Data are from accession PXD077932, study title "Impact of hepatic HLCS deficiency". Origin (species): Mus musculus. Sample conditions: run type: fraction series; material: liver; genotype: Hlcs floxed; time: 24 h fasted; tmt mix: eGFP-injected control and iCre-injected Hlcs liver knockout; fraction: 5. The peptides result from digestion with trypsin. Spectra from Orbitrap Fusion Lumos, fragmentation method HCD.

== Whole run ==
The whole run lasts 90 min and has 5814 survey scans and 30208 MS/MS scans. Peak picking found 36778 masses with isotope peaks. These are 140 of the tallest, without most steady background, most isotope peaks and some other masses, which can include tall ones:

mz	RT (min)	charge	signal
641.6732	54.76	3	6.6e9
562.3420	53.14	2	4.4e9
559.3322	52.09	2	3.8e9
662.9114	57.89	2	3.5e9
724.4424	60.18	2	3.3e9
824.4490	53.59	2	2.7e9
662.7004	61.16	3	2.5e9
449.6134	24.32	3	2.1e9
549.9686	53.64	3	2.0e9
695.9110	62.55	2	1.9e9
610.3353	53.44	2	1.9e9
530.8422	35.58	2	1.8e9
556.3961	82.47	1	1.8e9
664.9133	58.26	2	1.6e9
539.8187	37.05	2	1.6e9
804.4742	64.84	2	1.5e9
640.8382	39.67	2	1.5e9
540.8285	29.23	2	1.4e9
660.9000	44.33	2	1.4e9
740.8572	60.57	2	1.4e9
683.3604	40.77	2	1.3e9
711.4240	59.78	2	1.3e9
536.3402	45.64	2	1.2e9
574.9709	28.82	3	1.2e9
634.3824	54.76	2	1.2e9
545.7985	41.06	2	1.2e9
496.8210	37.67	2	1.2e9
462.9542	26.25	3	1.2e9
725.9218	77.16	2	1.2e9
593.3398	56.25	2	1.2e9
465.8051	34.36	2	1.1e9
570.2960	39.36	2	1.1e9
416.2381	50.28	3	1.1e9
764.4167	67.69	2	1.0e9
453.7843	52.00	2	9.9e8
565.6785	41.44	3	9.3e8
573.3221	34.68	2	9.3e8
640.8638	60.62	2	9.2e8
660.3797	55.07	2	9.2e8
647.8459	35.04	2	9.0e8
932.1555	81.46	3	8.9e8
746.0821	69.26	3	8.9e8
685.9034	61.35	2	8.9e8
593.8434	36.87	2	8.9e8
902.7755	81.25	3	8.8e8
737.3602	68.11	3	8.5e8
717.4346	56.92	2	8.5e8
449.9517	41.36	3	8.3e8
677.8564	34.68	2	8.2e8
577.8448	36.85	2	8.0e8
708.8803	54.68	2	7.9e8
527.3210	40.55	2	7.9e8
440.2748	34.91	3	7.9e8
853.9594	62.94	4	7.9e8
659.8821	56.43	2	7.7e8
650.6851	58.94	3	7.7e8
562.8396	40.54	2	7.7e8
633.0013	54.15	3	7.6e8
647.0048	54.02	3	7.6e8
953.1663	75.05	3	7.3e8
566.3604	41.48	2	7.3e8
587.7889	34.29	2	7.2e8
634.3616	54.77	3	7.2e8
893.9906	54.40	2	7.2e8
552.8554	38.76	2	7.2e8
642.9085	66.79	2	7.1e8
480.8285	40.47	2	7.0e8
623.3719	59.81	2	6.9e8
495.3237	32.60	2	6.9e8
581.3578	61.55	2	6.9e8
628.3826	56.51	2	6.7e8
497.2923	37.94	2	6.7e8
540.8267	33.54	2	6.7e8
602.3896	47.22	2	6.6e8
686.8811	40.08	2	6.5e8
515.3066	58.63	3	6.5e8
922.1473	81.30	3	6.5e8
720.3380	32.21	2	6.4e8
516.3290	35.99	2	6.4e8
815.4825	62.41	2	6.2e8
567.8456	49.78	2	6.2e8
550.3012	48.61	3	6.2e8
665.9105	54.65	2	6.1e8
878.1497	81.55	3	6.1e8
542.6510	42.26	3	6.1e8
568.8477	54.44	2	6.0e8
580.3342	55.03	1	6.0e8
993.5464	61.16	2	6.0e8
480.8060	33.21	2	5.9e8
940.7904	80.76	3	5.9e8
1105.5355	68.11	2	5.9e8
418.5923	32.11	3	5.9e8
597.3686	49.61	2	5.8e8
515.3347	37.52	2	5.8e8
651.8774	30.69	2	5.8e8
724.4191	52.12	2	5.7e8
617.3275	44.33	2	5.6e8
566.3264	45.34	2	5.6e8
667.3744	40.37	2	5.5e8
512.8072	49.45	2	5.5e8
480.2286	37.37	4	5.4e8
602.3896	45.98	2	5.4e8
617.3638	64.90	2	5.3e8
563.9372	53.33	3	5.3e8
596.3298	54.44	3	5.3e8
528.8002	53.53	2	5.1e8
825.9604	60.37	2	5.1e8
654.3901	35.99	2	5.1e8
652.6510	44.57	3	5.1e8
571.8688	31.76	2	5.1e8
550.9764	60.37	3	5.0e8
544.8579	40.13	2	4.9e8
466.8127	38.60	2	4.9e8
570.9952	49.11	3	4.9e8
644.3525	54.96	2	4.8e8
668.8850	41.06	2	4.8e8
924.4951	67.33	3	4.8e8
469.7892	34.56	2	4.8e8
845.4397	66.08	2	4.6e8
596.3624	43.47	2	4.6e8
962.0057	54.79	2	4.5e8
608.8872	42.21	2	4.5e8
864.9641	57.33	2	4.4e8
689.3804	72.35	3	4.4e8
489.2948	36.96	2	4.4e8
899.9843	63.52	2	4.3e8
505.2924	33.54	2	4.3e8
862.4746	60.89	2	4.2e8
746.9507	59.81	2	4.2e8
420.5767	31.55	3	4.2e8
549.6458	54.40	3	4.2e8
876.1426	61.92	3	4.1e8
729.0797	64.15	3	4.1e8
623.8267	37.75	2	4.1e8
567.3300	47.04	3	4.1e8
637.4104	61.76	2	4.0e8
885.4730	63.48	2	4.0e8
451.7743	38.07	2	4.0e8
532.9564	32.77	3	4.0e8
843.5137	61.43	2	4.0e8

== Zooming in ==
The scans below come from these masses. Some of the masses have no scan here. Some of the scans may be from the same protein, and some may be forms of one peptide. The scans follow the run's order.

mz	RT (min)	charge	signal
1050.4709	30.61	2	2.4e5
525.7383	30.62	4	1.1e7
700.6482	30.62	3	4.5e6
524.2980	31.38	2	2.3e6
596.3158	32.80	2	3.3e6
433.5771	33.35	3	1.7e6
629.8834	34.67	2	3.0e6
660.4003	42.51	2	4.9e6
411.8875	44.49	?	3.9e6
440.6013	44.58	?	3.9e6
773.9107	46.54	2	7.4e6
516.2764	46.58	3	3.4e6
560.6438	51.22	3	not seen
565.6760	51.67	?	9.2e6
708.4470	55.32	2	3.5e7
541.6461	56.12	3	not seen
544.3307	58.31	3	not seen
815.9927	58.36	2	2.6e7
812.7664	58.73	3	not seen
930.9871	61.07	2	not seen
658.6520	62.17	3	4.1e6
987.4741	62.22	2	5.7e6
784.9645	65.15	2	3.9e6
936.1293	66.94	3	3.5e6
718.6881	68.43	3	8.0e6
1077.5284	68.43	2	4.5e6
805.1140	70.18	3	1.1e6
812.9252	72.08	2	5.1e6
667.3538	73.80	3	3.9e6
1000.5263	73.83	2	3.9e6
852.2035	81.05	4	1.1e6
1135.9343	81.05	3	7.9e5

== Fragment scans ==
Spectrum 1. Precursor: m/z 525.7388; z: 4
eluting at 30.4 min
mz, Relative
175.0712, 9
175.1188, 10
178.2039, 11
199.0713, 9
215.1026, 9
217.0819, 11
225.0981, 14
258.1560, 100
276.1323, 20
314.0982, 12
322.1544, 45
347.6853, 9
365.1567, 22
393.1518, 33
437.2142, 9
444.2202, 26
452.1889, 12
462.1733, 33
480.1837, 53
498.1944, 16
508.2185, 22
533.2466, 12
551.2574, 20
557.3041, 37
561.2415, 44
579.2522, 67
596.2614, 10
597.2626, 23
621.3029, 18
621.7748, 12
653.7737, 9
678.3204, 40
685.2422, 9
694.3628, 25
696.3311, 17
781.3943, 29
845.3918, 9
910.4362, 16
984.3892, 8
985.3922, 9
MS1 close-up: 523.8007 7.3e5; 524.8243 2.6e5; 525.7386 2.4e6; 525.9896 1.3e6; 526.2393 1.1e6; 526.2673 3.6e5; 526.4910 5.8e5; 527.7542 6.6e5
Peak annotations: {"175.1188": "y1", "199.0713": "b2-H2O", "215.1026": "VD internal", "217.0819": "b2", "225.0981": "HS internal", "258.1560": "y2-CH4SO", "322.1544": "y2", "393.1518": "b4-H2O", "437.2142": "HLAD internal", "444.2202": "y4-CH4SO", "480.1837": "b5-H2O", "498.1944": "b5", "508.2185": "y4", "557.3041": "y5-CH4SO", "579.2522": "b6-H2O", "597.2626": "b6", "621.3029": "y5", "678.3204": "b7-H2O", "694.3628": "y6-CH4SO", "696.3311": "b7", "781.3943": "y7-CH4SO", "845.3918": "y7", "910.4362": "y8-CH4SO"}
Interpretation: ESGHSVVVDSEESHLADM(+15.99)R, 0.99
From: Transport and Golgi organization protein 1 homolog (Mia3, Q8BI84)

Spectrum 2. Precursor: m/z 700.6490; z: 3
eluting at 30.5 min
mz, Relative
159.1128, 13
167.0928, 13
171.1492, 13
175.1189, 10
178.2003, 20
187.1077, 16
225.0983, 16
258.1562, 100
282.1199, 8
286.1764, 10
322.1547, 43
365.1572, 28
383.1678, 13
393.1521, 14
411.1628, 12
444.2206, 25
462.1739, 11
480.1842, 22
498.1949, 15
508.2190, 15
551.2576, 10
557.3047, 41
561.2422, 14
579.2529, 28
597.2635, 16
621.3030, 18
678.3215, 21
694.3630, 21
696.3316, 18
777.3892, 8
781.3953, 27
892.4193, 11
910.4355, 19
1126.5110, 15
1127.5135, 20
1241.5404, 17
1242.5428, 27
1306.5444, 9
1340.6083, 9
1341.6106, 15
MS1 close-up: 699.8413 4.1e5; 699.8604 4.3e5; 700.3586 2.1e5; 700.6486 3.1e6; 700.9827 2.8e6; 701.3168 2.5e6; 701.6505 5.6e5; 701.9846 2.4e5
The same neutral mass as scan 1, at another charge and at about the same time. Recurring here: that scan's b5, b6, b7, y1, y2, y4 and y5.
Peak annotations: {"175.1189": "y1", "258.1562": "y2-CH4SO", "282.1199": "SGH internal", "286.1764": "SVV internal", "322.1547": "y2", "383.1678": "a4", "393.1521": "b4-H2O", "411.1628": "b4", "444.2206": "y4-CH4SO", "480.1842": "b5-H2O", "498.1949": "b5", "508.2190": "y4", "557.3047": "y5-CH4SO", "579.2529": "b6-H2O", "597.2635": "b6", "621.3030": "y5", "678.3215": "b7-H2O", "694.3630": "y6-CH4SO", "696.3316": "b7", "777.3892": "b8-H2O", "781.3953": "y7-CH4SO", "892.4193": "b9-H2O", "910.4355": "b9", "1126.5110": "b11", "1127.5135": "b11 M+1", "1241.5404": "y11-CH4SO", "1340.6083": "y12-CH4SO"}
Interpretation: ESGHSVVVDSEESHLADM(+15.99)R, 0.99
From: Transport and Golgi organization protein 1 homolog (Mia3, Q8BI84)

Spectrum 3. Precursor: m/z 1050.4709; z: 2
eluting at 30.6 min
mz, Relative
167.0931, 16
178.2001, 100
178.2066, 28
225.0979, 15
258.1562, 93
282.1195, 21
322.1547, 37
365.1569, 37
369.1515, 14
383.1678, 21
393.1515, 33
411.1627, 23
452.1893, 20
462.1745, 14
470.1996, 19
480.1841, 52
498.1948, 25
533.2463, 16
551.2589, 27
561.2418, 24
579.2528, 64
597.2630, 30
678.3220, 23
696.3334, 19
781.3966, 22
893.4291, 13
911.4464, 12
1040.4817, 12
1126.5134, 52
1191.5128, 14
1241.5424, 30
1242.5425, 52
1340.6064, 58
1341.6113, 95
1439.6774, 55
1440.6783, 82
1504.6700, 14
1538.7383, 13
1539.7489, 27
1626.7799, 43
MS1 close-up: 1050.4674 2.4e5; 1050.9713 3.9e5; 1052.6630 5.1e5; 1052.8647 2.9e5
Same neutral mass as scan 1, at another charge and at about the same time. Recurring here: that scan's b5, b6, b7 and y2.
Peak annotations: {"258.1562": "y2-CH4SO", "282.1195": "SGH internal", "322.1547": "y2", "369.1515": "SGHS internal", "383.1678": "a4", "393.1515": "b4-H2O", "411.1627": "b4", "470.1996": "a5", "480.1841": "b5-H2O", "498.1948": "b5", "579.2528": "b6-H2O", "597.2630": "b6", "678.3220": "b7-H2O", "696.3334": "b7", "781.3966": "y7-CH4SO", "1126.5134": "y10-CH4SO", "1241.5424": "y11-CH4SO", "1340.6064": "y12-CH4SO", "1341.6113": "y12-CH4SO M+1", "1439.6774": "y13-CH4SO", "1440.6783": "y13-CH4SO M+1", "1538.7383": "y14-CH4SO"}
Interpretation: ESGHSVVVDSEESHLADM(+15.99)R, 0.90
From: Transport and Golgi organization protein 1 homolog (Mia3, Q8BI84)

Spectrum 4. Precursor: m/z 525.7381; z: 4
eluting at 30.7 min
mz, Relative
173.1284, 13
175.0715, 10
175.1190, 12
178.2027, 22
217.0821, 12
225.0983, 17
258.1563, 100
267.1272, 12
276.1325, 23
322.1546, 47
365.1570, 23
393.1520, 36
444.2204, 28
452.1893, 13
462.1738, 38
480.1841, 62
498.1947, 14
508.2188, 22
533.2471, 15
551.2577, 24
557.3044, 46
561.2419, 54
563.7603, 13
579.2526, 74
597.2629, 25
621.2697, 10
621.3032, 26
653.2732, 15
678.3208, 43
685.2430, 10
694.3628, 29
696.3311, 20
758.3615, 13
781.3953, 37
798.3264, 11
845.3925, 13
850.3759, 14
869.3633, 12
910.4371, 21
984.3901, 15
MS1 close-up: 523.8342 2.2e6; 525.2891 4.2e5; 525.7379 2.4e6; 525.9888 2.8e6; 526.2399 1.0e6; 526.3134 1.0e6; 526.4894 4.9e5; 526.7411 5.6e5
The same neutral mass as scan 2, in a different charge state and at about the same time. Shared peaks include that scan's b5, b6, b7, y1, y2, y4 and y5.
Peak annotations: {"175.1190": "y1", "217.0821": "b2", "225.0983": "HS internal", "258.1563": "y2-CH4SO", "322.1546": "y2", "393.1520": "b4-H2O", "444.2204": "y4-CH4SO", "480.1841": "b5-H2O", "498.1947": "b5", "508.2188": "y4", "557.3044": "y5-CH4SO", "563.7603": "b11^2+", "579.2526": "b6-H2O", "597.2629": "b6", "621.2697": "y11-CH4SO^2+", "621.3032": "y5", "653.2732": "y11^2+", "678.3208": "b7-H2O", "694.3628": "y6-CH4SO", "696.3311": "b7", "758.3615": "y6", "781.3953": "y7-CH4SO", "845.3925": "y7", "910.4371": "y8-CH4SO"}
Interpretation: ESGHSVVVDSEESHLADM(+15.99)R, 0.99
From: Transport and Golgi organization protein 1 homolog (Mia3, Q8BI84)

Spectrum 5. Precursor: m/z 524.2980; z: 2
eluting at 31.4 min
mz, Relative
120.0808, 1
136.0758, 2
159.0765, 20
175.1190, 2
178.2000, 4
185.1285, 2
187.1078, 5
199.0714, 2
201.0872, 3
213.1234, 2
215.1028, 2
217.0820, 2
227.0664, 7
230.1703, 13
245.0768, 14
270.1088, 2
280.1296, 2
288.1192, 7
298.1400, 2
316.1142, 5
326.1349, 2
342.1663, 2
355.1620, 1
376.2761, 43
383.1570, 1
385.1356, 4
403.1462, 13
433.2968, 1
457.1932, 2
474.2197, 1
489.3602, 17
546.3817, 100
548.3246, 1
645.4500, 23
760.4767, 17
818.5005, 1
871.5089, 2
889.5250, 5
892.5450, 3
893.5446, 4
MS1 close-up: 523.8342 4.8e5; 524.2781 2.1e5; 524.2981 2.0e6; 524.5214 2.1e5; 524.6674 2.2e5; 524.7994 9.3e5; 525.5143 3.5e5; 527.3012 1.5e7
Peak annotations: {"159.0765": "b2", "187.1078": "DV-CO internal", "201.0872": "AE internal", "215.1028": "DV internal", "217.0820": "ED-CO internal", "227.0664": "ED-H2O internal", "230.1703": "whole tag", "245.0768": "ED internal", "270.1088": "b3-H2O", "288.1192": "b3", "316.1142": "AED internal", "376.2761": "y1", "385.1356": "b4-H2O", "403.1462": "b4", "489.3602": "y2", "546.3817": "y3", "645.4500": "y4", "760.4767": "y5", "871.5089": "y6-H2O", "889.5250": "y6"}
Interpretation: SAEDVGLK(+229.16), 0.99
From: Replication protein A 70 kDa DNA-binding subunit (Rpa1, Q8VEE4)

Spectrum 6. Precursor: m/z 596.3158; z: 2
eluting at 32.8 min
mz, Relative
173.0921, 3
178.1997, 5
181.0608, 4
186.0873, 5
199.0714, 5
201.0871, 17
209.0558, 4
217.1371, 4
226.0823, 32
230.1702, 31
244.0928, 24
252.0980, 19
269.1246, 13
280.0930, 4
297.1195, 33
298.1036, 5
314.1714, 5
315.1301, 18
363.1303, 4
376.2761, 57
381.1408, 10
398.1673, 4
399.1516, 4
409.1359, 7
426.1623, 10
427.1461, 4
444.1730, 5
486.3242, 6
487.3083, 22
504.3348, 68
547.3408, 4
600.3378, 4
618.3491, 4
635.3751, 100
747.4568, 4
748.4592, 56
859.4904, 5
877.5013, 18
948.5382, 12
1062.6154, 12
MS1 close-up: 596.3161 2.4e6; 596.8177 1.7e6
Peak annotations: {"173.0921": "AE-CO internal", "186.0873": "NA internal", "201.0871": "AE internal", "226.0823": "b2-H2O", "230.1702": "whole tag", "244.0928": "b2", "297.1195": "b3-H2O", "298.1036": "b3-NH3", "314.1714": "AEL internal", "315.1301": "b3", "376.2761": "y1", "426.1623": "b4-H2O", "427.1461": "b4-NH3", "444.1730": "b4", "486.3242": "y2-H2O", "487.3083": "y2-NH3", "504.3348": "y2", "618.3491": "y3-NH3", "635.3751": "y3", "748.4592": "y4", "859.4904": "y5-H2O", "877.5013": "y5", "948.5382": "y6"}
Interpretation: ENAELMQK(+229.16), 0.99
From: Transport and Golgi organization protein 1 homolog (Mia3, Q8BI84)

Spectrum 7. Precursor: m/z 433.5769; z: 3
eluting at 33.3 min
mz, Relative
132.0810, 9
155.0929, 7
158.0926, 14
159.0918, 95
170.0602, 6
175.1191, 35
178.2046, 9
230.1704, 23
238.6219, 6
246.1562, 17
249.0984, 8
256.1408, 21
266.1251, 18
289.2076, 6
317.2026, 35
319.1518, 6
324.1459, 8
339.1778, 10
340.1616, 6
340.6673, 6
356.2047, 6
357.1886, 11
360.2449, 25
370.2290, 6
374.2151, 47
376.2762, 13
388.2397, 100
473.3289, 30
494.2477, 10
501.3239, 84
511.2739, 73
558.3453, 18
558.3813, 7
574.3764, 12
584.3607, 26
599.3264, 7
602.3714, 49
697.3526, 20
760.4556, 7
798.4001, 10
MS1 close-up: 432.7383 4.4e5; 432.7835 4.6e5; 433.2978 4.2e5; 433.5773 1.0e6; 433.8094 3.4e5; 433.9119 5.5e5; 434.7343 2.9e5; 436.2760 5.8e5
Peak annotations: {"158.0926": "y1-NH3", "159.0918": "W immonium", "175.1191": "y1", "230.1704": "whole tag", "246.1562": "y2", "256.1408": "y4^2+", "266.1251": "HQ internal", "289.2076": "a1", "317.2026": "b1", "324.1459": "WH internal", "340.6673": "y5-NH3^2+", "356.2047": "y3-H2O", "357.1886": "y3-NH3", "360.2449": "a2", "370.2290": "b2-H2O", "374.2151": "y3", "388.2397": "b2", "473.3289": "a3", "494.2477": "y4-NH3", "501.3239": "b3", "511.2739": "y4", "574.3764": "a4", "584.3607": "b4-H2O", "602.3714": "b4", "697.3526": "y5", "798.4001": "y6"}
Interpretation: (+229.16)-SALTWHQAR, 0.99
From: Macrophage mannose receptor 1 (Mrc1, Q61830)

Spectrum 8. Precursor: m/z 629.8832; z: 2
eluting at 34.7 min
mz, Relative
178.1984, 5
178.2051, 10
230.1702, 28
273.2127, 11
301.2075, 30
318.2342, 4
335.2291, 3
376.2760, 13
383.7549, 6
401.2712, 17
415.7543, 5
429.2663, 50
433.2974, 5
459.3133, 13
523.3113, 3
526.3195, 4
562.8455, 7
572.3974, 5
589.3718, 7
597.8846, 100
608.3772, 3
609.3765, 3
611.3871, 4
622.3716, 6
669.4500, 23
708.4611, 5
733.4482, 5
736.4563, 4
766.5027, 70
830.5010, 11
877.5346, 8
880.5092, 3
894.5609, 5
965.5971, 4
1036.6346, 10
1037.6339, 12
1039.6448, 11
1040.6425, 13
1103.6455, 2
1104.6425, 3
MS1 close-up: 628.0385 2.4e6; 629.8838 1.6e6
Peak annotations: {"230.1702": "whole tag", "273.2127": "a1", "301.2075": "b1", "376.2760": "y1", "383.7549": "y5-CH4SO^2+", "401.2712": "a2", "415.7543": "y5^2+", "429.2663": "b2", "459.3133": "y2-CH4SO", "523.3113": "y2", "526.3195": "b3", "572.3974": "y3-CH4SO", "597.8846": "prec-CH4SO^2+", "669.4500": "y4-CH4SO", "708.4611": "a5", "733.4482": "y4", "736.4563": "b5", "766.5027": "y5-CH4SO", "830.5010": "y5", "894.5609": "y6-CH4SO"}
Interpretation: (+229.16)-AQPPLM(+15.99)K(+229.16), 0.99
From: Actin-related protein 10 (Actr10, Q9QZB7)

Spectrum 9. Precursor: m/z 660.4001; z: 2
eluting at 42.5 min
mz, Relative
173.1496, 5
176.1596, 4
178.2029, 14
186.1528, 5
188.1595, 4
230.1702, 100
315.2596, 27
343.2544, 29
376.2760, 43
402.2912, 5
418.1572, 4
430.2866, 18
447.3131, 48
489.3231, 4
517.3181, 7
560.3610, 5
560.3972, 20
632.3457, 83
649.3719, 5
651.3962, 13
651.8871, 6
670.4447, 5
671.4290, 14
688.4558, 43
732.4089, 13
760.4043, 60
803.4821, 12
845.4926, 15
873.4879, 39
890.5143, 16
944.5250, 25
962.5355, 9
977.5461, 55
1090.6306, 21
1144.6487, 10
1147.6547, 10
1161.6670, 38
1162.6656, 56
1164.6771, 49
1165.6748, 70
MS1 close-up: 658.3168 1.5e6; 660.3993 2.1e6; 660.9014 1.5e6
Peak annotations: {"230.1702": "whole tag", "315.2596": "a1", "343.2544": "b1", "376.2760": "y1", "402.2912": "a2", "418.1572": "SSDQ internal", "430.2866": "b2", "447.3131": "y2", "489.3231": "a3", "517.3181": "b3", "560.3972": "y3", "632.3457": "b4", "651.3962": "prec-H2O^2+", "651.8871": "prec-NH3^2+", "670.4447": "y4-H2O", "671.4290": "y4-NH3", "688.4558": "y4", "732.4089": "a5", "760.4043": "b5", "803.4821": "y5", "845.4926": "a6", "873.4879": "b6", "890.5143": "y6", "944.5250": "b7", "977.5461": "y7"}
Interpretation: (+229.16)-LSSDQIAK(+229.16), 0.99
From: Phosphatidate phosphatase LPIN2 (Lpin2, Q99PI5)

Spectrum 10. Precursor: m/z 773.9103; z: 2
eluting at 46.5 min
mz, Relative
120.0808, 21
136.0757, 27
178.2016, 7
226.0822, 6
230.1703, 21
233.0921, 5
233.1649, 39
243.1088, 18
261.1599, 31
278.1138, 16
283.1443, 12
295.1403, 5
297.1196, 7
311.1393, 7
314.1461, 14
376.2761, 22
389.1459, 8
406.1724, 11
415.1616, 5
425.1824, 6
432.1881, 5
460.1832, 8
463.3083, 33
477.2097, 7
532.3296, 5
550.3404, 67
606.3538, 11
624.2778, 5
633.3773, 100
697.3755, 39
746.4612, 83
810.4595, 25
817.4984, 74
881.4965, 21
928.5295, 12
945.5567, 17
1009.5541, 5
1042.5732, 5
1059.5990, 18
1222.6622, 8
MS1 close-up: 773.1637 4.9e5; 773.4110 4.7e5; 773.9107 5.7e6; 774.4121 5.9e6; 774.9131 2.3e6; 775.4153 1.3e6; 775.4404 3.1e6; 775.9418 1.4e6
Peak annotations: {"120.0808": "F immonium", "136.0757": "Y immonium", "230.1703": "whole tag", "233.1649": "a2", "243.1088": "NQ internal", "261.1599": "b2", "278.1138": "YN internal", "283.1443": "FY-CO internal", "311.1393": "FY internal", "314.1461": "NQA internal", "376.2761": "y1", "406.1724": "YNQ internal", "425.1824": "FYN internal", "463.3083": "y2", "477.2097": "YNQA internal", "532.3296": "y3-H2O", "550.3404": "y3", "633.3773": "y4-CH4SO", "697.3755": "y4", "746.4612": "y5-CH4SO", "810.4595": "y5", "817.4984": "y6-CH4SO", "881.4965": "y6", "945.5567": "y7-CH4SO", "1009.5541": "y7", "1059.5990": "y8-CH4SO", "1222.6622": "y9-CH4SO"}
Interpretation: IFYNQAIM(+15.99)SSK(+229.16), 0.99
From: Methylcrotonoyl-CoA carboxylase beta chain, mitochondrial (Mccc2, Q3ULD5)

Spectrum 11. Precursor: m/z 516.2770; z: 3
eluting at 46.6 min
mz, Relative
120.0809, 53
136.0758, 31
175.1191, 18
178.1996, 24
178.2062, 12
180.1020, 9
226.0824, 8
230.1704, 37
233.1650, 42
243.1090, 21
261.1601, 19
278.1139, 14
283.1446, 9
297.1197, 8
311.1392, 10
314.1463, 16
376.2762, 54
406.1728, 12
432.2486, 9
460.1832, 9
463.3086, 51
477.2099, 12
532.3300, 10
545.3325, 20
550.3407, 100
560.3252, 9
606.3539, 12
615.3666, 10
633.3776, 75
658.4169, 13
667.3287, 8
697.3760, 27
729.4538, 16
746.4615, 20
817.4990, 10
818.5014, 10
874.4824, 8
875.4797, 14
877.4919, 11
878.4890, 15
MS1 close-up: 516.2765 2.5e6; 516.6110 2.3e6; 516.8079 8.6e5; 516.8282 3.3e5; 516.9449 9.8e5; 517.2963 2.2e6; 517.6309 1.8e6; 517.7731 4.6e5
The same neutral mass as scan 10, at another charge and at about the same time. Recurring here: scan 10's b2, y1, y2, y3 and y4.
Peak annotations: {"120.0809": "F immonium", "136.0758": "Y immonium", "230.1704": "whole tag", "233.1650": "a2", "243.1090": "NQ internal", "261.1601": "b2", "278.1139": "YN internal", "283.1446": "FY-CO internal", "311.1392": "FY internal", "314.1463": "NQA internal", "376.2762": "y1", "406.1728": "YNQ internal", "432.2486": "y6-H2O^2+", "463.3086": "y2", "477.2099": "YNQA internal", "532.3300": "y3-H2O", "550.3407": "y3", "633.3776": "y4-CH4SO", "697.3760": "y4", "746.4615": "y5-CH4SO", "817.4990": "y6-CH4SO"}
Interpretation: IFYNQAIM(+15.99)SSK(+229.16), 0.99
From: Methylcrotonoyl-CoA carboxylase beta chain, mitochondrial (Mccc2, Q3ULD5)

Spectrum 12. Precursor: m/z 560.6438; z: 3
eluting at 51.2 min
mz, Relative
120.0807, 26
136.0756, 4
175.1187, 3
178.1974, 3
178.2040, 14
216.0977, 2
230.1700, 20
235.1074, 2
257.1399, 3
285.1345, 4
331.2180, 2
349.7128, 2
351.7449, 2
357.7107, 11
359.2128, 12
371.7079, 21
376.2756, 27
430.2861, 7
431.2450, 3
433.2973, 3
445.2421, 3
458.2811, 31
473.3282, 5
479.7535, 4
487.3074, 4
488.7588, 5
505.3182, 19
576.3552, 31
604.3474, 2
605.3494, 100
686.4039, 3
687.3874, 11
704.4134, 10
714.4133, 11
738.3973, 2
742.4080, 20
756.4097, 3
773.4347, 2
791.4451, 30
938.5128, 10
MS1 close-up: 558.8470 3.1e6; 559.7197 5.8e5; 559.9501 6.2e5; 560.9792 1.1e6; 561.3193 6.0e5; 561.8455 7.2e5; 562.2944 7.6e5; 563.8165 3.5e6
Peak annotations: {"120.0807": "F immonium", "216.0977": "SQ internal", "230.1700": "whole tag", "235.1074": "FS internal", "257.1399": "FH-CO internal", "285.1345": "FH internal", "331.2180": "a1", "359.2128": "b1", "371.7079": "b4^2+", "376.2756": "y1", "430.2861": "a2", "445.2421": "b5^2+", "458.2811": "b2", "479.7535": "b6-H2O^2+", "487.3074": "y2-H2O", "488.7588": "b6^2+", "505.3182": "y2", "576.3552": "y3", "605.3494": "b3", "686.4039": "y4-H2O", "687.3874": "y4-NH3", "704.4134": "y4", "714.4133": "a4", "742.4080": "b4", "773.4347": "y5-H2O", "791.4451": "y5", "938.5128": "y6"}
Interpretation: (+229.16)-EVFHFSQAEK(+229.16), 0.99
From: E3 ubiquitin-protein transferase MAEA (Maea, Q4VC33)

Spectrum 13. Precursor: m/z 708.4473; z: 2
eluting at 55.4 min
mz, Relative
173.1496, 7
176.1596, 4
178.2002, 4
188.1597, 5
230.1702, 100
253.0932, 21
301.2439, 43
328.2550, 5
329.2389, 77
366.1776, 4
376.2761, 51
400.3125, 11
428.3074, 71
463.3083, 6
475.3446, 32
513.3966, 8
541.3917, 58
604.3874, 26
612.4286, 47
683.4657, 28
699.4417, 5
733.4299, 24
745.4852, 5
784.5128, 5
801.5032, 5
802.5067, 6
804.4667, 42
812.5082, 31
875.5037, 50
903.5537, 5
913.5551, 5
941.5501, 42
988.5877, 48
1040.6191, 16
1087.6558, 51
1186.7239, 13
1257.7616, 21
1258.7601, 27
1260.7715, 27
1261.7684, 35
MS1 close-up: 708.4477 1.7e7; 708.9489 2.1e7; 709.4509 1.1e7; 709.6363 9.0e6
Peak annotations: {"230.1702": "whole tag", "301.2439": "a1", "329.2389": "b1", "376.2761": "y1", "400.3125": "a2", "428.3074": "b2", "475.3446": "y2", "513.3966": "a3", "541.3917": "b3", "604.3874": "y3", "612.4286": "b4", "683.4657": "b5", "699.4417": "prec-H2O^2+", "733.4299": "y4", "784.5128": "a6", "804.4667": "y5", "812.5082": "b6", "875.5037": "y6", "913.5551": "a7", "941.5501": "b7", "988.5877": "y7", "1040.6191": "b8", "1087.6558": "y8"}
Interpretation: (+229.16)-VVLAAEEVK(+229.16), 0.99
From: Transport and Golgi organization protein 1 homolog (Mia3, Q8BI84)

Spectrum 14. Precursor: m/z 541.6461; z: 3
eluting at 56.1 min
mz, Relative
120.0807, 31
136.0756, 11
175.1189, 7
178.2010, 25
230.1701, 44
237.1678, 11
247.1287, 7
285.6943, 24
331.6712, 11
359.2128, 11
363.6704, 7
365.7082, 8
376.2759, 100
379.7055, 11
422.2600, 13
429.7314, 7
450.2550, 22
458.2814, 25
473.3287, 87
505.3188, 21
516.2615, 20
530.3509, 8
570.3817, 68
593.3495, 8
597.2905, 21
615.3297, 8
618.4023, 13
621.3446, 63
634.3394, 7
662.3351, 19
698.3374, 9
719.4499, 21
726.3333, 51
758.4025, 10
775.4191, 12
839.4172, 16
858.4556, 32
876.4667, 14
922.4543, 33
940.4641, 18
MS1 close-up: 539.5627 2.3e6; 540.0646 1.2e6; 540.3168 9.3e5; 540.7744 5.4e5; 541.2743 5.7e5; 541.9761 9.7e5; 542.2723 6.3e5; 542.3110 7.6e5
Peak annotations: {"136.0756": "Y immonium", "230.1701": "whole tag", "237.1678": "y2^2+", "285.6943": "y3^2+", "376.2759": "y1", "422.2600": "a2", "450.2550": "b2", "473.3287": "y2", "570.3817": "y3", "597.2905": "b3", "662.3351": "b4-CH4SO", "698.3374": "a4", "726.3333": "b4", "775.4191": "b5-CH4SO", "839.4172": "b5", "876.4667": "b6-CH4SO", "922.4543": "b6-H2O", "940.4641": "b6"}
Interpretation: (+229.16)-GYM(+15.99)ELTIPPK(+229.16), 0.99
From: Kynurenine 3-monooxygenase (Kmo, Q91WN4)

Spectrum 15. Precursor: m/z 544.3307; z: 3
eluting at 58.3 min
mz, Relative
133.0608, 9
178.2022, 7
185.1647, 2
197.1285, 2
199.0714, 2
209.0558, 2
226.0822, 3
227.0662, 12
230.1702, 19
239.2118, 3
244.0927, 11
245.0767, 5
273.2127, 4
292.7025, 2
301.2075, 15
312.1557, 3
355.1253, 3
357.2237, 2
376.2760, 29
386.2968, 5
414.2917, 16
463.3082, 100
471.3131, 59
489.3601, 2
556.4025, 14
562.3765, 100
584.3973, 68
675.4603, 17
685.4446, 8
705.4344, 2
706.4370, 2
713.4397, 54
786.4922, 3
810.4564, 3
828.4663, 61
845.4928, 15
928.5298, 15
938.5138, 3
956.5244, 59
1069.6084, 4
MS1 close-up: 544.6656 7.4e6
Peak annotations: {"227.0662": "ED-H2O internal", "230.1702": "whole tag", "244.0927": "DQ internal", "245.0767": "ED internal", "273.2127": "a1", "301.2075": "b1", "376.2760": "y1", "386.2968": "a2", "414.2917": "b2", "463.3082": "y2", "471.3131": "b3", "556.4025": "a4", "562.3765": "y3", "584.3973": "b4", "675.4603": "y4", "685.4446": "a5", "713.4397": "b5", "786.4922": "y5-NH3", "810.4564": "b6-H2O", "828.4663": "b6", "928.5298": "a7", "938.5138": "b7-H2O", "956.5244": "b7", "1069.6084": "b8"}
Interpretation: (+229.16)-AIGLEDQIVSK(+229.16), 0.99
From: Kynurenine 3-monooxygenase (Kmo, Q91WN4)

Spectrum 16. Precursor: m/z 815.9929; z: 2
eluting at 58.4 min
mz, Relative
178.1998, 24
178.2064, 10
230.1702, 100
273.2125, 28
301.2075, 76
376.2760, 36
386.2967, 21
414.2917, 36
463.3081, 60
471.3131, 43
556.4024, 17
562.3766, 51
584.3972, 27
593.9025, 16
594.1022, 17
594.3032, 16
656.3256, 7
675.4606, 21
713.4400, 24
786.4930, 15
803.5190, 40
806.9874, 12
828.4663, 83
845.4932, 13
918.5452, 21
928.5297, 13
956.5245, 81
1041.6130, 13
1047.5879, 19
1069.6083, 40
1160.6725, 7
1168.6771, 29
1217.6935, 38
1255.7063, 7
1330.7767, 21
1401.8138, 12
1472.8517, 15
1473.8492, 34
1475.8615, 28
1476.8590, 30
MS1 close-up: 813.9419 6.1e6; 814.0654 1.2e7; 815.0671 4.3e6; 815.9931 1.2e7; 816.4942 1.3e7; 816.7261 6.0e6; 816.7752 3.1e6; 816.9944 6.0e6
The same neutral mass as scan 15, at another charge and at about the same time. The peaks in common include that scan's b5, b6, b7, b8, y1, y2, y3 and y4.
Peak annotations: {"230.1702": "whole tag", "273.2125": "a1", "301.2075": "b1", "376.2760": "y1", "386.2967": "a2", "414.2917": "b2", "463.3081": "y2", "471.3131": "b3", "556.4024": "a4", "562.3766": "y3", "584.3972": "b4", "675.4606": "y4", "713.4400": "b5", "786.4930": "y5-NH3", "803.5190": "y5", "806.9874": "prec-H2O^2+", "828.4663": "b6", "918.5452": "y6", "928.5297": "a7", "956.5245": "b7", "1041.6130": "a8", "1047.5879": "y7", "1069.6083": "b8", "1160.6725": "y8", "1168.6771": "b9", "1217.6935": "y9", "1255.7063": "b10", "1330.7767": "y10"}
Interpretation: (+229.16)-AIGLEDQIVSK(+229.16), 0.99
From: Kynurenine 3-monooxygenase (Kmo, Q91WN4)

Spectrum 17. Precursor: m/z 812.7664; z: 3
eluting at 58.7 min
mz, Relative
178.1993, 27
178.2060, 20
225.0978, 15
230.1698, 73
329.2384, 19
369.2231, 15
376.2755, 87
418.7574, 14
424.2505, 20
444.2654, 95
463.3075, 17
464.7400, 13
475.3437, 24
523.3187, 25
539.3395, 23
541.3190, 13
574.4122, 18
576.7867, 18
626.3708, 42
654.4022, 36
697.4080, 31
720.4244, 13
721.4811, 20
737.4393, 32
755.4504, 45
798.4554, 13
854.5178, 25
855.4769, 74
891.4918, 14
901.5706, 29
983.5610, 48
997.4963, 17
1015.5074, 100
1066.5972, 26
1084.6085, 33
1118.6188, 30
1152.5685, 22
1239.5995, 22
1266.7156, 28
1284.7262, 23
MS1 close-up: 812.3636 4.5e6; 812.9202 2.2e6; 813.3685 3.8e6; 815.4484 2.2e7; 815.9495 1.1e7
Peak annotations: {"225.0978": "SH internal", "230.1698": "whole tag", "329.2384": "b1", "376.2755": "y1", "444.2654": "b2", "539.3395": "y2", "541.3190": "b3", "576.7867": "y8^2+", "626.3708": "y3", "654.4022": "b4", "697.4080": "y4", "737.4393": "b5-H2O", "755.4504": "b5", "798.4554": "y5", "854.5178": "b6", "855.4769": "y6", "983.5610": "b7", "997.4963": "y7-H2O", "1015.5074": "y7", "1066.5972": "b8-H2O", "1084.6085": "b8", "1152.5685": "y8", "1239.5995": "y9", "1266.7156": "b10-H2O", "1284.7262": "b10"}
Interpretation: (+229.16)-VDPITVETLSHC(+57.02)GTASYK(+229.16), 0.99
From: Phosphatidate phosphatase LPIN2 (Lpin2, Q99PI5)

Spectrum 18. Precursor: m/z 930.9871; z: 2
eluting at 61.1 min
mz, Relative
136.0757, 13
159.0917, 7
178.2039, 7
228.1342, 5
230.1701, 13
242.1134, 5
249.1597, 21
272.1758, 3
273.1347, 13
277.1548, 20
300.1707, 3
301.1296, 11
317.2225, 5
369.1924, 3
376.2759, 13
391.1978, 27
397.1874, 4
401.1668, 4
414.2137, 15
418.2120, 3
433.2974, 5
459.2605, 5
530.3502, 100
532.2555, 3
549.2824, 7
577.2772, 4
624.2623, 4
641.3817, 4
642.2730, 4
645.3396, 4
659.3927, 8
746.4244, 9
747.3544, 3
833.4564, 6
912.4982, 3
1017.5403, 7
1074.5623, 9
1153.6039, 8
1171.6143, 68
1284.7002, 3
Peak annotations: {"136.0757": "Y immonium", "159.0917": "W immonium", "228.1342": "LN internal", "230.1701": "whole tag", "242.1134": "PGS internal", "249.1597": "a2", "272.1758": "WL-CO internal", "273.1347": "NW-CO internal", "277.1548": "b2", "300.1707": "WL internal", "301.1296": "NW internal", "376.2759": "y1", "391.1978": "b3", "401.1668": "PSSE internal", "414.2137": "LNW internal", "433.2974": "y2", "530.3502": "y3", "549.2824": "a4", "577.2772": "b4", "641.3817": "y4-H2O", "659.3927": "y4", "746.4244": "y5", "833.4564": "y6", "912.4982": "y7-H2O", "1017.5403": "y8", "1074.5623": "y9", "1153.6039": "y10-H2O", "1171.6143": "y10", "1284.7002": "y11"}
Interpretation: YLNWLPGSPSSEPGK(+229.16), 0.99
From: Macrophage mannose receptor 1 (Mrc1, Q61830)

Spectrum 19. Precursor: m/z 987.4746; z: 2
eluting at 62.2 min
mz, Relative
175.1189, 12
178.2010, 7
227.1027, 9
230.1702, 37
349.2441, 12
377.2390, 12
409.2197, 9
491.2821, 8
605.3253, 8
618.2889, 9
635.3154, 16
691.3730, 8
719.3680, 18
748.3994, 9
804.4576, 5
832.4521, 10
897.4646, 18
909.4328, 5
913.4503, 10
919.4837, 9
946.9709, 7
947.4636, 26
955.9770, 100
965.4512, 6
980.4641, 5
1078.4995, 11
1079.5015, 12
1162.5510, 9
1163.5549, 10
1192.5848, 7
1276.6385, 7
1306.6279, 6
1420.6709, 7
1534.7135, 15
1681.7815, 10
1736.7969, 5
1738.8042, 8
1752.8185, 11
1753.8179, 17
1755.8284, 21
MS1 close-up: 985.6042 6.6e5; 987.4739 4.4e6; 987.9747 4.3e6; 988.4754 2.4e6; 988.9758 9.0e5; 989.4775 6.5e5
Peak annotations: {"175.1189": "y1", "230.1702": "whole tag", "349.2441": "a1", "377.2390": "b1", "409.2197": "y3", "491.2821": "b2", "605.3253": "b3", "618.2889": "y5-NH3", "635.3154": "y5", "691.3730": "a4", "719.3680": "b4", "748.3994": "y6", "804.4576": "a5", "832.4521": "b5", "919.4837": "b6", "1078.4995": "y9-CH4SO", "1079.5015": "y9-CH4SO M+1", "1162.5510": "b8-CH4SO", "1163.5549": "b8-CH4SO M+1"}
Interpretation: (+229.16)-FNNNLSM(+15.99)C(+57.02)LPEFSR, 0.99
From: Kynurenine 3-monooxygenase (Kmo, Q91WN4)

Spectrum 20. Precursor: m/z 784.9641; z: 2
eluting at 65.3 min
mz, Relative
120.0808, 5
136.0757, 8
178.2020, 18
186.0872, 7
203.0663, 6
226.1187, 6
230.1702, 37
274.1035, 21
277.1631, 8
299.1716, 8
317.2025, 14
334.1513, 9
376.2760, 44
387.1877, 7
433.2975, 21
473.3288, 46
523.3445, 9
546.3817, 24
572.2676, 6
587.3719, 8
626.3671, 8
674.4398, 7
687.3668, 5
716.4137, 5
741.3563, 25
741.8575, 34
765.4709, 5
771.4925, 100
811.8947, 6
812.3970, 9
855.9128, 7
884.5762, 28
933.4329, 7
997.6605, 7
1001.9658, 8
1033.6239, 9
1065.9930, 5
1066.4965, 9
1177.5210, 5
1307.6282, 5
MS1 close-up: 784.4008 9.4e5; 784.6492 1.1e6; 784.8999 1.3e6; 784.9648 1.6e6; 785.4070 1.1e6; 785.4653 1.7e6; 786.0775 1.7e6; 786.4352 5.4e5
Peak annotations: {"186.0872": "GQ internal", "203.0663": "b2", "226.1187": "PQ internal", "230.1702": "whole tag", "274.1035": "b3", "299.1716": "LGQ internal", "376.2760": "y1", "387.1877": "b4", "433.2975": "y2", "546.3817": "y3", "572.2676": "b6", "674.4398": "y4", "771.4925": "y5", "884.5762": "y6", "997.6605": "y7"}
Interpretation: SDALGQILPQLGK(+229.16), 0.99
From: Phosphatidate phosphatase LPIN2 (Lpin2, Q99PI5)

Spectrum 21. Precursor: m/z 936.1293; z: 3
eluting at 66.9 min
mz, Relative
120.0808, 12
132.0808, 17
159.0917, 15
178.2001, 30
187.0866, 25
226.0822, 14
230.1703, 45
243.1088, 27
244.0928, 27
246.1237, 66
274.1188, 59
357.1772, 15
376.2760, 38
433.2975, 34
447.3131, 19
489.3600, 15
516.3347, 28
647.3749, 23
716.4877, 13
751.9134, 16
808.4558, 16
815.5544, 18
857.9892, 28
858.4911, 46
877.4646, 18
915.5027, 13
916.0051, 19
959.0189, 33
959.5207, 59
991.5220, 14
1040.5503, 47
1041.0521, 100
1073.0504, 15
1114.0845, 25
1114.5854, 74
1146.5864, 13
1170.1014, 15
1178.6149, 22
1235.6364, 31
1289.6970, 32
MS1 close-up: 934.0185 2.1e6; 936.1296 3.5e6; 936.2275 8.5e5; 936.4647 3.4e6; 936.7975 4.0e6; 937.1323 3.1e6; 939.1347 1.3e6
Peak annotations: {"120.0808": "F immonium", "159.0917": "W immonium", "230.1703": "whole tag", "246.1237": "a2", "274.1188": "b2", "376.2760": "y1", "433.2975": "y2", "647.3749": "y4-CH4SO", "877.4646": "y6-CH4SO", "1289.6970": "y10-CH4SO"}
Interpretation: SWNQFYSDVLGRPTTLTEM(+15.99)MGK(+229.16), 0.35; or SWNQFYSDVLGRPTTLTEMM(+15.99)GK(+229.16), 0.15
The fragments leave the site open.
From: UDP-glucuronosyltransferase (Ugt2b1, Q8R084), if the peptide is right

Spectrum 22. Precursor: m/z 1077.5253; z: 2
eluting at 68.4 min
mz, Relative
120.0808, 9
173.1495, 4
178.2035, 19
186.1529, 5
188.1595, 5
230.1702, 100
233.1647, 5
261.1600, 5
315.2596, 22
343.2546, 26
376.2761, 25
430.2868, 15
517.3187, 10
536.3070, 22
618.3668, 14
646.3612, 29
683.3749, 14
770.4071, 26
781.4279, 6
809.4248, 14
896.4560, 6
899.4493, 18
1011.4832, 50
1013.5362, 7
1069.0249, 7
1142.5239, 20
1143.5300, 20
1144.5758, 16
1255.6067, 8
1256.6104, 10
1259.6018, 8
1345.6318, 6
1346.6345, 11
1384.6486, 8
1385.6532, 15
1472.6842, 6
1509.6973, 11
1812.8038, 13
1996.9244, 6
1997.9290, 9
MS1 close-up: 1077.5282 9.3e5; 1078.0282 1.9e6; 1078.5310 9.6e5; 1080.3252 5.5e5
Peak annotations: {"120.0808": "F immonium", "230.1702": "whole tag", "315.2596": "a1", "343.2546": "b1", "376.2761": "y1", "430.2868": "b2", "517.3187": "b3", "536.3070": "y2", "618.3668": "a4", "646.3612": "b4", "683.3749": "y3", "770.4071": "y4", "781.4279": "a5", "809.4248": "b5", "896.4560": "b6", "899.4493": "y5", "1011.4832": "b7", "1069.0249": "prec-NH3^2+", "1142.5239": "b8", "1143.5300": "b8 M+1", "1255.6067": "b9", "1256.6104": "b9 M+1", "1345.6318": "y9", "1384.6486": "b10"}
Interpretation: (+229.16)-ISSEYSDMIESFC(+57.02)K(+229.16), 0.99
From: UDP-glucuronosyltransferase (Ugt2b1, Q8R084)

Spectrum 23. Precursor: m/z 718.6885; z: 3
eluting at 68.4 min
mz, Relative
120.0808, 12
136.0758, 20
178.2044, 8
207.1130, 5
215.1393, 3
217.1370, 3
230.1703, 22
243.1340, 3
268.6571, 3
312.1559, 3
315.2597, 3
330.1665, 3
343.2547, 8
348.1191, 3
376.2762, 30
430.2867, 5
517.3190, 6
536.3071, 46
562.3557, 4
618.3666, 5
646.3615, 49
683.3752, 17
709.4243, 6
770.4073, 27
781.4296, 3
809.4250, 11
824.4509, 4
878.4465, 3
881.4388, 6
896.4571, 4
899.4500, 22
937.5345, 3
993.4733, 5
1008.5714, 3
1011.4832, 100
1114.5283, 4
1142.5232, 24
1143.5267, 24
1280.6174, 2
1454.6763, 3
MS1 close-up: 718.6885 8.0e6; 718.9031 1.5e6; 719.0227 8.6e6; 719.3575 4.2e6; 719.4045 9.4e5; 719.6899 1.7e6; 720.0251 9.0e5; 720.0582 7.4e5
Same neutral mass as scan 22, in a different charge state and at about the same time. Recurring here: that scan's b6, b7, b8, y1, y2, y3, y4 and y5.
Peak annotations: {"120.0808": "F immonium", "136.0758": "Y immonium", "215.1393": "IE-CO internal", "230.1703": "whole tag", "243.1340": "IE internal", "268.6571": "y2^2+", "312.1559": "IES-H2O internal", "315.2597": "a1", "330.1665": "IES internal", "343.2547": "b1", "376.2762": "y1", "430.2867": "b2", "517.3190": "b3", "536.3071": "y2", "618.3666": "a4", "646.3615": "b4", "683.3752": "y3", "770.4073": "y4", "781.4296": "a5", "809.4250": "b5", "878.4465": "b6-H2O", "881.4388": "y5-H2O", "896.4571": "b6", "899.4500": "y5", "993.4733": "b7-H2O", "1011.4832": "b7", "1114.5283": "a8", "1142.5232": "b8", "1143.5267": "b8 M+1"}
Interpretation: (+229.16)-ISSEYSDMIESFC(+57.02)K(+229.16), 0.99
From: UDP-glucuronosyltransferase (Ugt2b1, Q8R084)

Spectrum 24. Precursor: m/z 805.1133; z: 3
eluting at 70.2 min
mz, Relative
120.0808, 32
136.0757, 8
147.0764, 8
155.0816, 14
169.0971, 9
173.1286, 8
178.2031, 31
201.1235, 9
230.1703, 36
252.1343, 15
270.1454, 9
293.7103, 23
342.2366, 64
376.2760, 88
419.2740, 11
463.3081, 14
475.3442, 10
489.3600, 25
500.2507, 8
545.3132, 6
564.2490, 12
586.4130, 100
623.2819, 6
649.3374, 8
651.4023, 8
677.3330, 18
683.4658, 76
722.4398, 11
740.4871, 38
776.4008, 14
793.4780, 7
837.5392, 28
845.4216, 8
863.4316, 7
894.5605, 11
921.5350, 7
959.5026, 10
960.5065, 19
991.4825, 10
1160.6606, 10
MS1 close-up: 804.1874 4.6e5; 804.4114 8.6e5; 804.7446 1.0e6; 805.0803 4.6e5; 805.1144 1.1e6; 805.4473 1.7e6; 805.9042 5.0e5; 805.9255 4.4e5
Peak annotations: {"120.0808": "F immonium", "155.0816": "GP internal", "169.0971": "PA internal", "173.1286": "a2", "201.1235": "b2", "230.1703": "whole tag", "252.1343": "PGP internal", "270.1454": "PAT internal", "293.7103": "y3^2+", "342.2366": "y4^2+", "376.2760": "y1", "419.2740": "y6^2+", "489.3600": "y2", "564.2490": "PATFM(+15.99) internal", "586.4130": "y3", "677.3330": "PATFM(+15.99)L internal", "683.4658": "y4", "740.4871": "y5", "837.5392": "y6", "845.4216": "b8-H2O", "863.4316": "b8", "894.5605": "y7"}
Interpretation: LSVPATFM(+15.99)LVSLDEGPGPPIK(+229.16), 0.85
From: Ubiquitin carboxyl-terminal hydrolase 9X (Usp9x, P70398)

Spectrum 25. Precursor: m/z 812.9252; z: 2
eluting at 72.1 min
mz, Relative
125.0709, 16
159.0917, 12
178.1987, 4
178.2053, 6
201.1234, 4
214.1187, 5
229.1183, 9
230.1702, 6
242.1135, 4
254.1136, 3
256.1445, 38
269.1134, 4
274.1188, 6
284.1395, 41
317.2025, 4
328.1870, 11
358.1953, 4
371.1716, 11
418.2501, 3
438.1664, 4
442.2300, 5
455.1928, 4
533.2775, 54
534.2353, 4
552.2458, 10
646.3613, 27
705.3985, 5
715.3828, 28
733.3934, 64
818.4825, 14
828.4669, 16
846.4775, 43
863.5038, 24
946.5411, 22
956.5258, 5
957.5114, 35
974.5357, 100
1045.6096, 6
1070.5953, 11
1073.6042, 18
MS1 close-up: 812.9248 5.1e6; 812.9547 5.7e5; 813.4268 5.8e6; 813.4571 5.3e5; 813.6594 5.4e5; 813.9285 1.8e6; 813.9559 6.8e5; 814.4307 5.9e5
Peak annotations: {"159.0917": "W immonium", "201.1234": "IS internal", "229.1183": "DI internal", "230.1702": "whole tag", "256.1445": "PW-CO internal", "269.1134": "y2", "274.1188": "WS internal", "284.1395": "PW internal", "317.2025": "b1", "371.1716": "PWS internal", "418.2501": "b2", "455.1928": "y3", "533.2775": "b3", "534.2353": "y4-H2O", "552.2458": "y4", "646.3613": "b4", "705.3985": "a5", "715.3828": "b5-H2O", "733.3934": "b5", "818.4825": "a6", "828.4669": "b6-H2O", "846.4775": "b6", "946.5411": "a7", "956.5258": "b7-H2O", "957.5114": "b7-NH3", "974.5357": "b7", "1045.6096": "a8", "1073.6042": "b8"}
Interpretation: (+229.16)-STDISLQVPWSY, 0.99
From: Kynurenine 3-monooxygenase (Kmo, Q91WN4)

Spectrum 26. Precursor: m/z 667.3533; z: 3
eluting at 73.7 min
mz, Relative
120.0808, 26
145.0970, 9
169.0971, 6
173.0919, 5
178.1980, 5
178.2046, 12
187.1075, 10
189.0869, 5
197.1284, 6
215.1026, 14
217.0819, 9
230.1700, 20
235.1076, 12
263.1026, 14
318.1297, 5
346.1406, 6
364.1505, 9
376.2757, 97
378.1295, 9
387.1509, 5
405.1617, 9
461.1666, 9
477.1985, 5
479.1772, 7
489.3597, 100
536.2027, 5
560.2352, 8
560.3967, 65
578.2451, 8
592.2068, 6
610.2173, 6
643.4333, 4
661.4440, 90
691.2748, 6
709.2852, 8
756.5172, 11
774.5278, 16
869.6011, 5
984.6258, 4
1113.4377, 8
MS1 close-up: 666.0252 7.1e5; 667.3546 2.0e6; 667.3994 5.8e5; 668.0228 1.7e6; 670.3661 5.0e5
Peak annotations: {"120.0808": "F immonium", "145.0970": "TA-CO internal", "173.0919": "TA internal", "187.1075": "a2", "189.0869": "ST internal", "215.1026": "b2", "217.0819": "DT internal", "230.1700": "whole tag", "235.1076": "DF-CO internal", "263.1026": "DF internal", "318.1297": "TTD internal", "346.1406": "FDT-H2O internal", "364.1505": "FDT internal", "376.2757": "y1", "378.1295": "DFD internal", "405.1617": "STTD internal", "477.1985": "b4", "479.1772": "DFDT internal", "489.3597": "y2", "560.2352": "b5-H2O", "560.3967": "y3", "578.2451": "b5", "643.4333": "y4-H2O", "661.4440": "y4", "691.2748": "b6-H2O", "709.2852": "b6", "756.5172": "y5-H2O", "774.5278": "y5", "869.6011": "y6-H2O", "984.6258": "y7-H2O", "1113.4377": "b10"}
Interpretation: VDFDTMSTTDLLTALK(+229.16), 0.99
From: UDP-glucuronosyltransferase (Ugt2b1, Q8R084)

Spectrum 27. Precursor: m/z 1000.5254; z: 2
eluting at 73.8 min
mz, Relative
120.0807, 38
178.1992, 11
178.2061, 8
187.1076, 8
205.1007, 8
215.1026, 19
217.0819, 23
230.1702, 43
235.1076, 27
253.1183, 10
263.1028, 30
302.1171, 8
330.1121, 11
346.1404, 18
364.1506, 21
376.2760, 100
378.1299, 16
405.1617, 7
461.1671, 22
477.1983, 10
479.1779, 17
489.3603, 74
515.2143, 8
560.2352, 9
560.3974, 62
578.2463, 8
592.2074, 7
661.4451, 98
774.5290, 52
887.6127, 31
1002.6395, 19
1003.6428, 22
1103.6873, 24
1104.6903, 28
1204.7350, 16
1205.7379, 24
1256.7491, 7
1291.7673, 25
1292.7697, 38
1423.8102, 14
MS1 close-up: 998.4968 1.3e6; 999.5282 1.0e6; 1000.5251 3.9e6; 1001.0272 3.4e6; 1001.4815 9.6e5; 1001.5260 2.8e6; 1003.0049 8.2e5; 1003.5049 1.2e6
The same neutral mass as scan 26, in a different charge state and at about the same time. The peaks in common include that scan's b2, b4, b5, y1, y2, y3, y4 and y5.
Peak annotations: {"120.0807": "F immonium", "187.1076": "a2", "215.1026": "b2", "217.0819": "DT internal", "230.1702": "whole tag", "235.1076": "DF-CO internal", "263.1028": "DF internal", "346.1404": "FDT-H2O internal", "364.1506": "FDT internal", "376.2760": "y1", "378.1299": "DFD internal", "405.1617": "STTD internal", "477.1983": "b4", "479.1779": "DFDT internal", "489.3603": "y2", "560.2352": "b5-H2O", "560.3974": "y3", "578.2463": "b5", "661.4451": "y4", "774.5290": "y5", "887.6127": "y6", "1002.6395": "y7", "1003.6428": "y7 M+1", "1103.6873": "y8", "1104.6903": "y8 M+1", "1204.7350": "y9", "1205.7379": "y9 M+1", "1291.7673": "y10", "1292.7697": "y10 M+1"}
Interpretation: VDFDTMSTTDLLTALK(+229.16), 0.99
From: UDP-glucuronosyltransferase (Ugt2b1, Q8R084)

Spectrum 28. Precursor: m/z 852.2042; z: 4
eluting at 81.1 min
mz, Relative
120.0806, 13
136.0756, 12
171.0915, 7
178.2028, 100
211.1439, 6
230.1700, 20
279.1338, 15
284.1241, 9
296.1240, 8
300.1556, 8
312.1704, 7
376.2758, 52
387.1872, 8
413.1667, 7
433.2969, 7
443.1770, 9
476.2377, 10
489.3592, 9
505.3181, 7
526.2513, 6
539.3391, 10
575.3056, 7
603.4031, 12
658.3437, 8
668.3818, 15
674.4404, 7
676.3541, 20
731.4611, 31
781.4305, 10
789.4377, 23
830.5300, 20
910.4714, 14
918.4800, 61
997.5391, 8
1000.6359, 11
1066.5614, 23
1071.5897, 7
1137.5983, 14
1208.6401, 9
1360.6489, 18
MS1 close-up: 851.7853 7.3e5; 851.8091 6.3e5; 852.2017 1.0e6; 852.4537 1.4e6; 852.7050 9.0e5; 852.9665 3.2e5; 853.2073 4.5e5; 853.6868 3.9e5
Peak annotations: {"120.0806": "F immonium", "136.0756": "Y immonium", "211.1439": "PL internal", "230.1700": "whole tag", "284.1241": "PAD internal", "376.2758": "y1", "413.1667": "PADE internal", "443.1770": "EPSE internal", "476.2377": "b2", "489.3592": "y2", "526.2513": "PADEL internal", "575.3056": "b3", "603.4031": "y3", "658.3437": "b4-H2O", "674.4404": "y4", "676.3541": "b4", "731.4611": "y5", "789.4377": "b5", "830.5300": "y6", "918.4800": "b6", "1000.6359": "y8", "1360.6489": "b10"}
Interpretation: (+229.16)-MDVTIEPSEEPLFPADELYGIVGANLK(+229.16), 0.99
From: Methylcrotonoyl-CoA carboxylase beta chain, mitochondrial (Mccc2, Q3ULD5)

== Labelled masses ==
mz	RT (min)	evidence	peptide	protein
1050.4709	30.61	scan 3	ESGHSVVVDSEESHLADM(+15.99)R	Mia3
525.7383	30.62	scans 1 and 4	ESGHSVVVDSEESHLADM(+15.99)R	Mia3
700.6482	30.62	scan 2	ESGHSVVVDSEESHLADM(+15.99)R	Mia3
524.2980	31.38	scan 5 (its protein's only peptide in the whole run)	SAEDVGLK(+229.16)	Rpa1 (rests on one peptide)
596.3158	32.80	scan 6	ENAELMQK(+229.16)	Mia3
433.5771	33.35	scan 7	(+229.16)-SALTWHQAR	Mrc1
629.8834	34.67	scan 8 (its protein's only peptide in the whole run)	(+229.16)-AQPPLM(+15.99)K(+229.16)	Actr10 (rests on one peptide)
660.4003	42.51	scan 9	(+229.16)-LSSDQIAK(+229.16)	Lpin2
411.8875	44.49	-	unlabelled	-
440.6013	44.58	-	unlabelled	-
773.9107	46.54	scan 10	IFYNQAIM(+15.99)SSK(+229.16)	Mccc2
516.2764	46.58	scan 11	IFYNQAIM(+15.99)SSK(+229.16)	Mccc2
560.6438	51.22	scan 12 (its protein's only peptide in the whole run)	(+229.16)-EVFHFSQAEK(+229.16)	Maea (rests on one peptide)
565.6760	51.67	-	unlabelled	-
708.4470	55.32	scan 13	(+229.16)-VVLAAEEVK(+229.16)	Mia3
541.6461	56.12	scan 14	(+229.16)-GYM(+15.99)ELTIPPK(+229.16)	Kmo
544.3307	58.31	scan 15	(+229.16)-AIGLEDQIVSK(+229.16)	Kmo
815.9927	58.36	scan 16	(+229.16)-AIGLEDQIVSK(+229.16)	Kmo
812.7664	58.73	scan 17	(+229.16)-VDPITVETLSHC(+57.02)GTASYK(+229.16)	Lpin2
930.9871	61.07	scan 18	YLNWLPGSPSSEPGK(+229.16)	Mrc1
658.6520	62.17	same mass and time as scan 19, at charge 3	(+229.16)-FNNNLSM(+15.99)C(+57.02)LPEFSR	Kmo
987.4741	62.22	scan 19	(+229.16)-FNNNLSM(+15.99)C(+57.02)LPEFSR	Kmo
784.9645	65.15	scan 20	SDALGQILPQLGK(+229.16)	Lpin2
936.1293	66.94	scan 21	SWNQFYSDVLGRPTTLTEM(+15.99)MGK(+229.16) (only a guess)	Ugt2b1, if the peptide is right
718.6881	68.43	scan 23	(+229.16)-ISSEYSDMIESFC(+57.02)K(+229.16)	Ugt2b1
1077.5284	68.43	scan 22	(+229.16)-ISSEYSDMIESFC(+57.02)K(+229.16)	Ugt2b1
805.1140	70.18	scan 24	LSVPATFM(+15.99)LVSLDEGPGPPIK(+229.16)	Usp9x
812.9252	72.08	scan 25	(+229.16)-STDISLQVPWSY	Kmo
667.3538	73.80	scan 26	VDFDTMSTTDLLTALK(+229.16)	Ugt2b1
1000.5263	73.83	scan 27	VDFDTMSTTDLLTALK(+229.16)	Ugt2b1
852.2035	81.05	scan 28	(+229.16)-MDVTIEPSEEPLFPADELYGIVGANLK(+229.16)	Mccc2
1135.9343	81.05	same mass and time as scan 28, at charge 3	(+229.16)-MDVTIEPSEEPLFPADELYGIVGANLK(+229.16)	Mccc2

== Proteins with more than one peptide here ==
- Scans 1, 2, 3, 4, 6 and 13: 3 peptides of Transport and Golgi organization protein 1 homolog (Mia3, Q8BI84). These scans cover residues 781-799, 1253-1260 and 1586-1594 of its 1930 residues.
- Scans 7 and 18: 2 peptides of Macrophage mannose receptor 1 (Mrc1, Q61830). These scans cover residues 236-244 and 300-314 of its 1456 residues.
- Scans 9, 17 and 20: 3 peptides of Phosphatidate phosphatase LPIN2 (Lpin2, Q99PI5). These scans cover residues 616-633, 638-645 and 694-706 of its 893 residues.
- Scans 10, 11 and 28: 2 peptides of Methylcrotonoyl-CoA carboxylase beta chain, mitochondrial (Mccc2, Q3ULD5). These scans cover residues 194-204 and 300-326 of its 563 residues.
- Scans 14, 15, 16, 19 and 25: 4 peptides of Kynurenine 3-monooxygenase (Kmo, Q91WN4). These scans cover residues 68-78, 193-202, 334-347 and 468-479 of its 479 residues.
- Scans 22, 23, 26 and 27: 2 peptides of UDP-glucuronosyltransferase (Ugt2b1, Q8R084). These scans cover residues 116-129 and 416-431 of its 529 residues. Scan 21 may belong here too.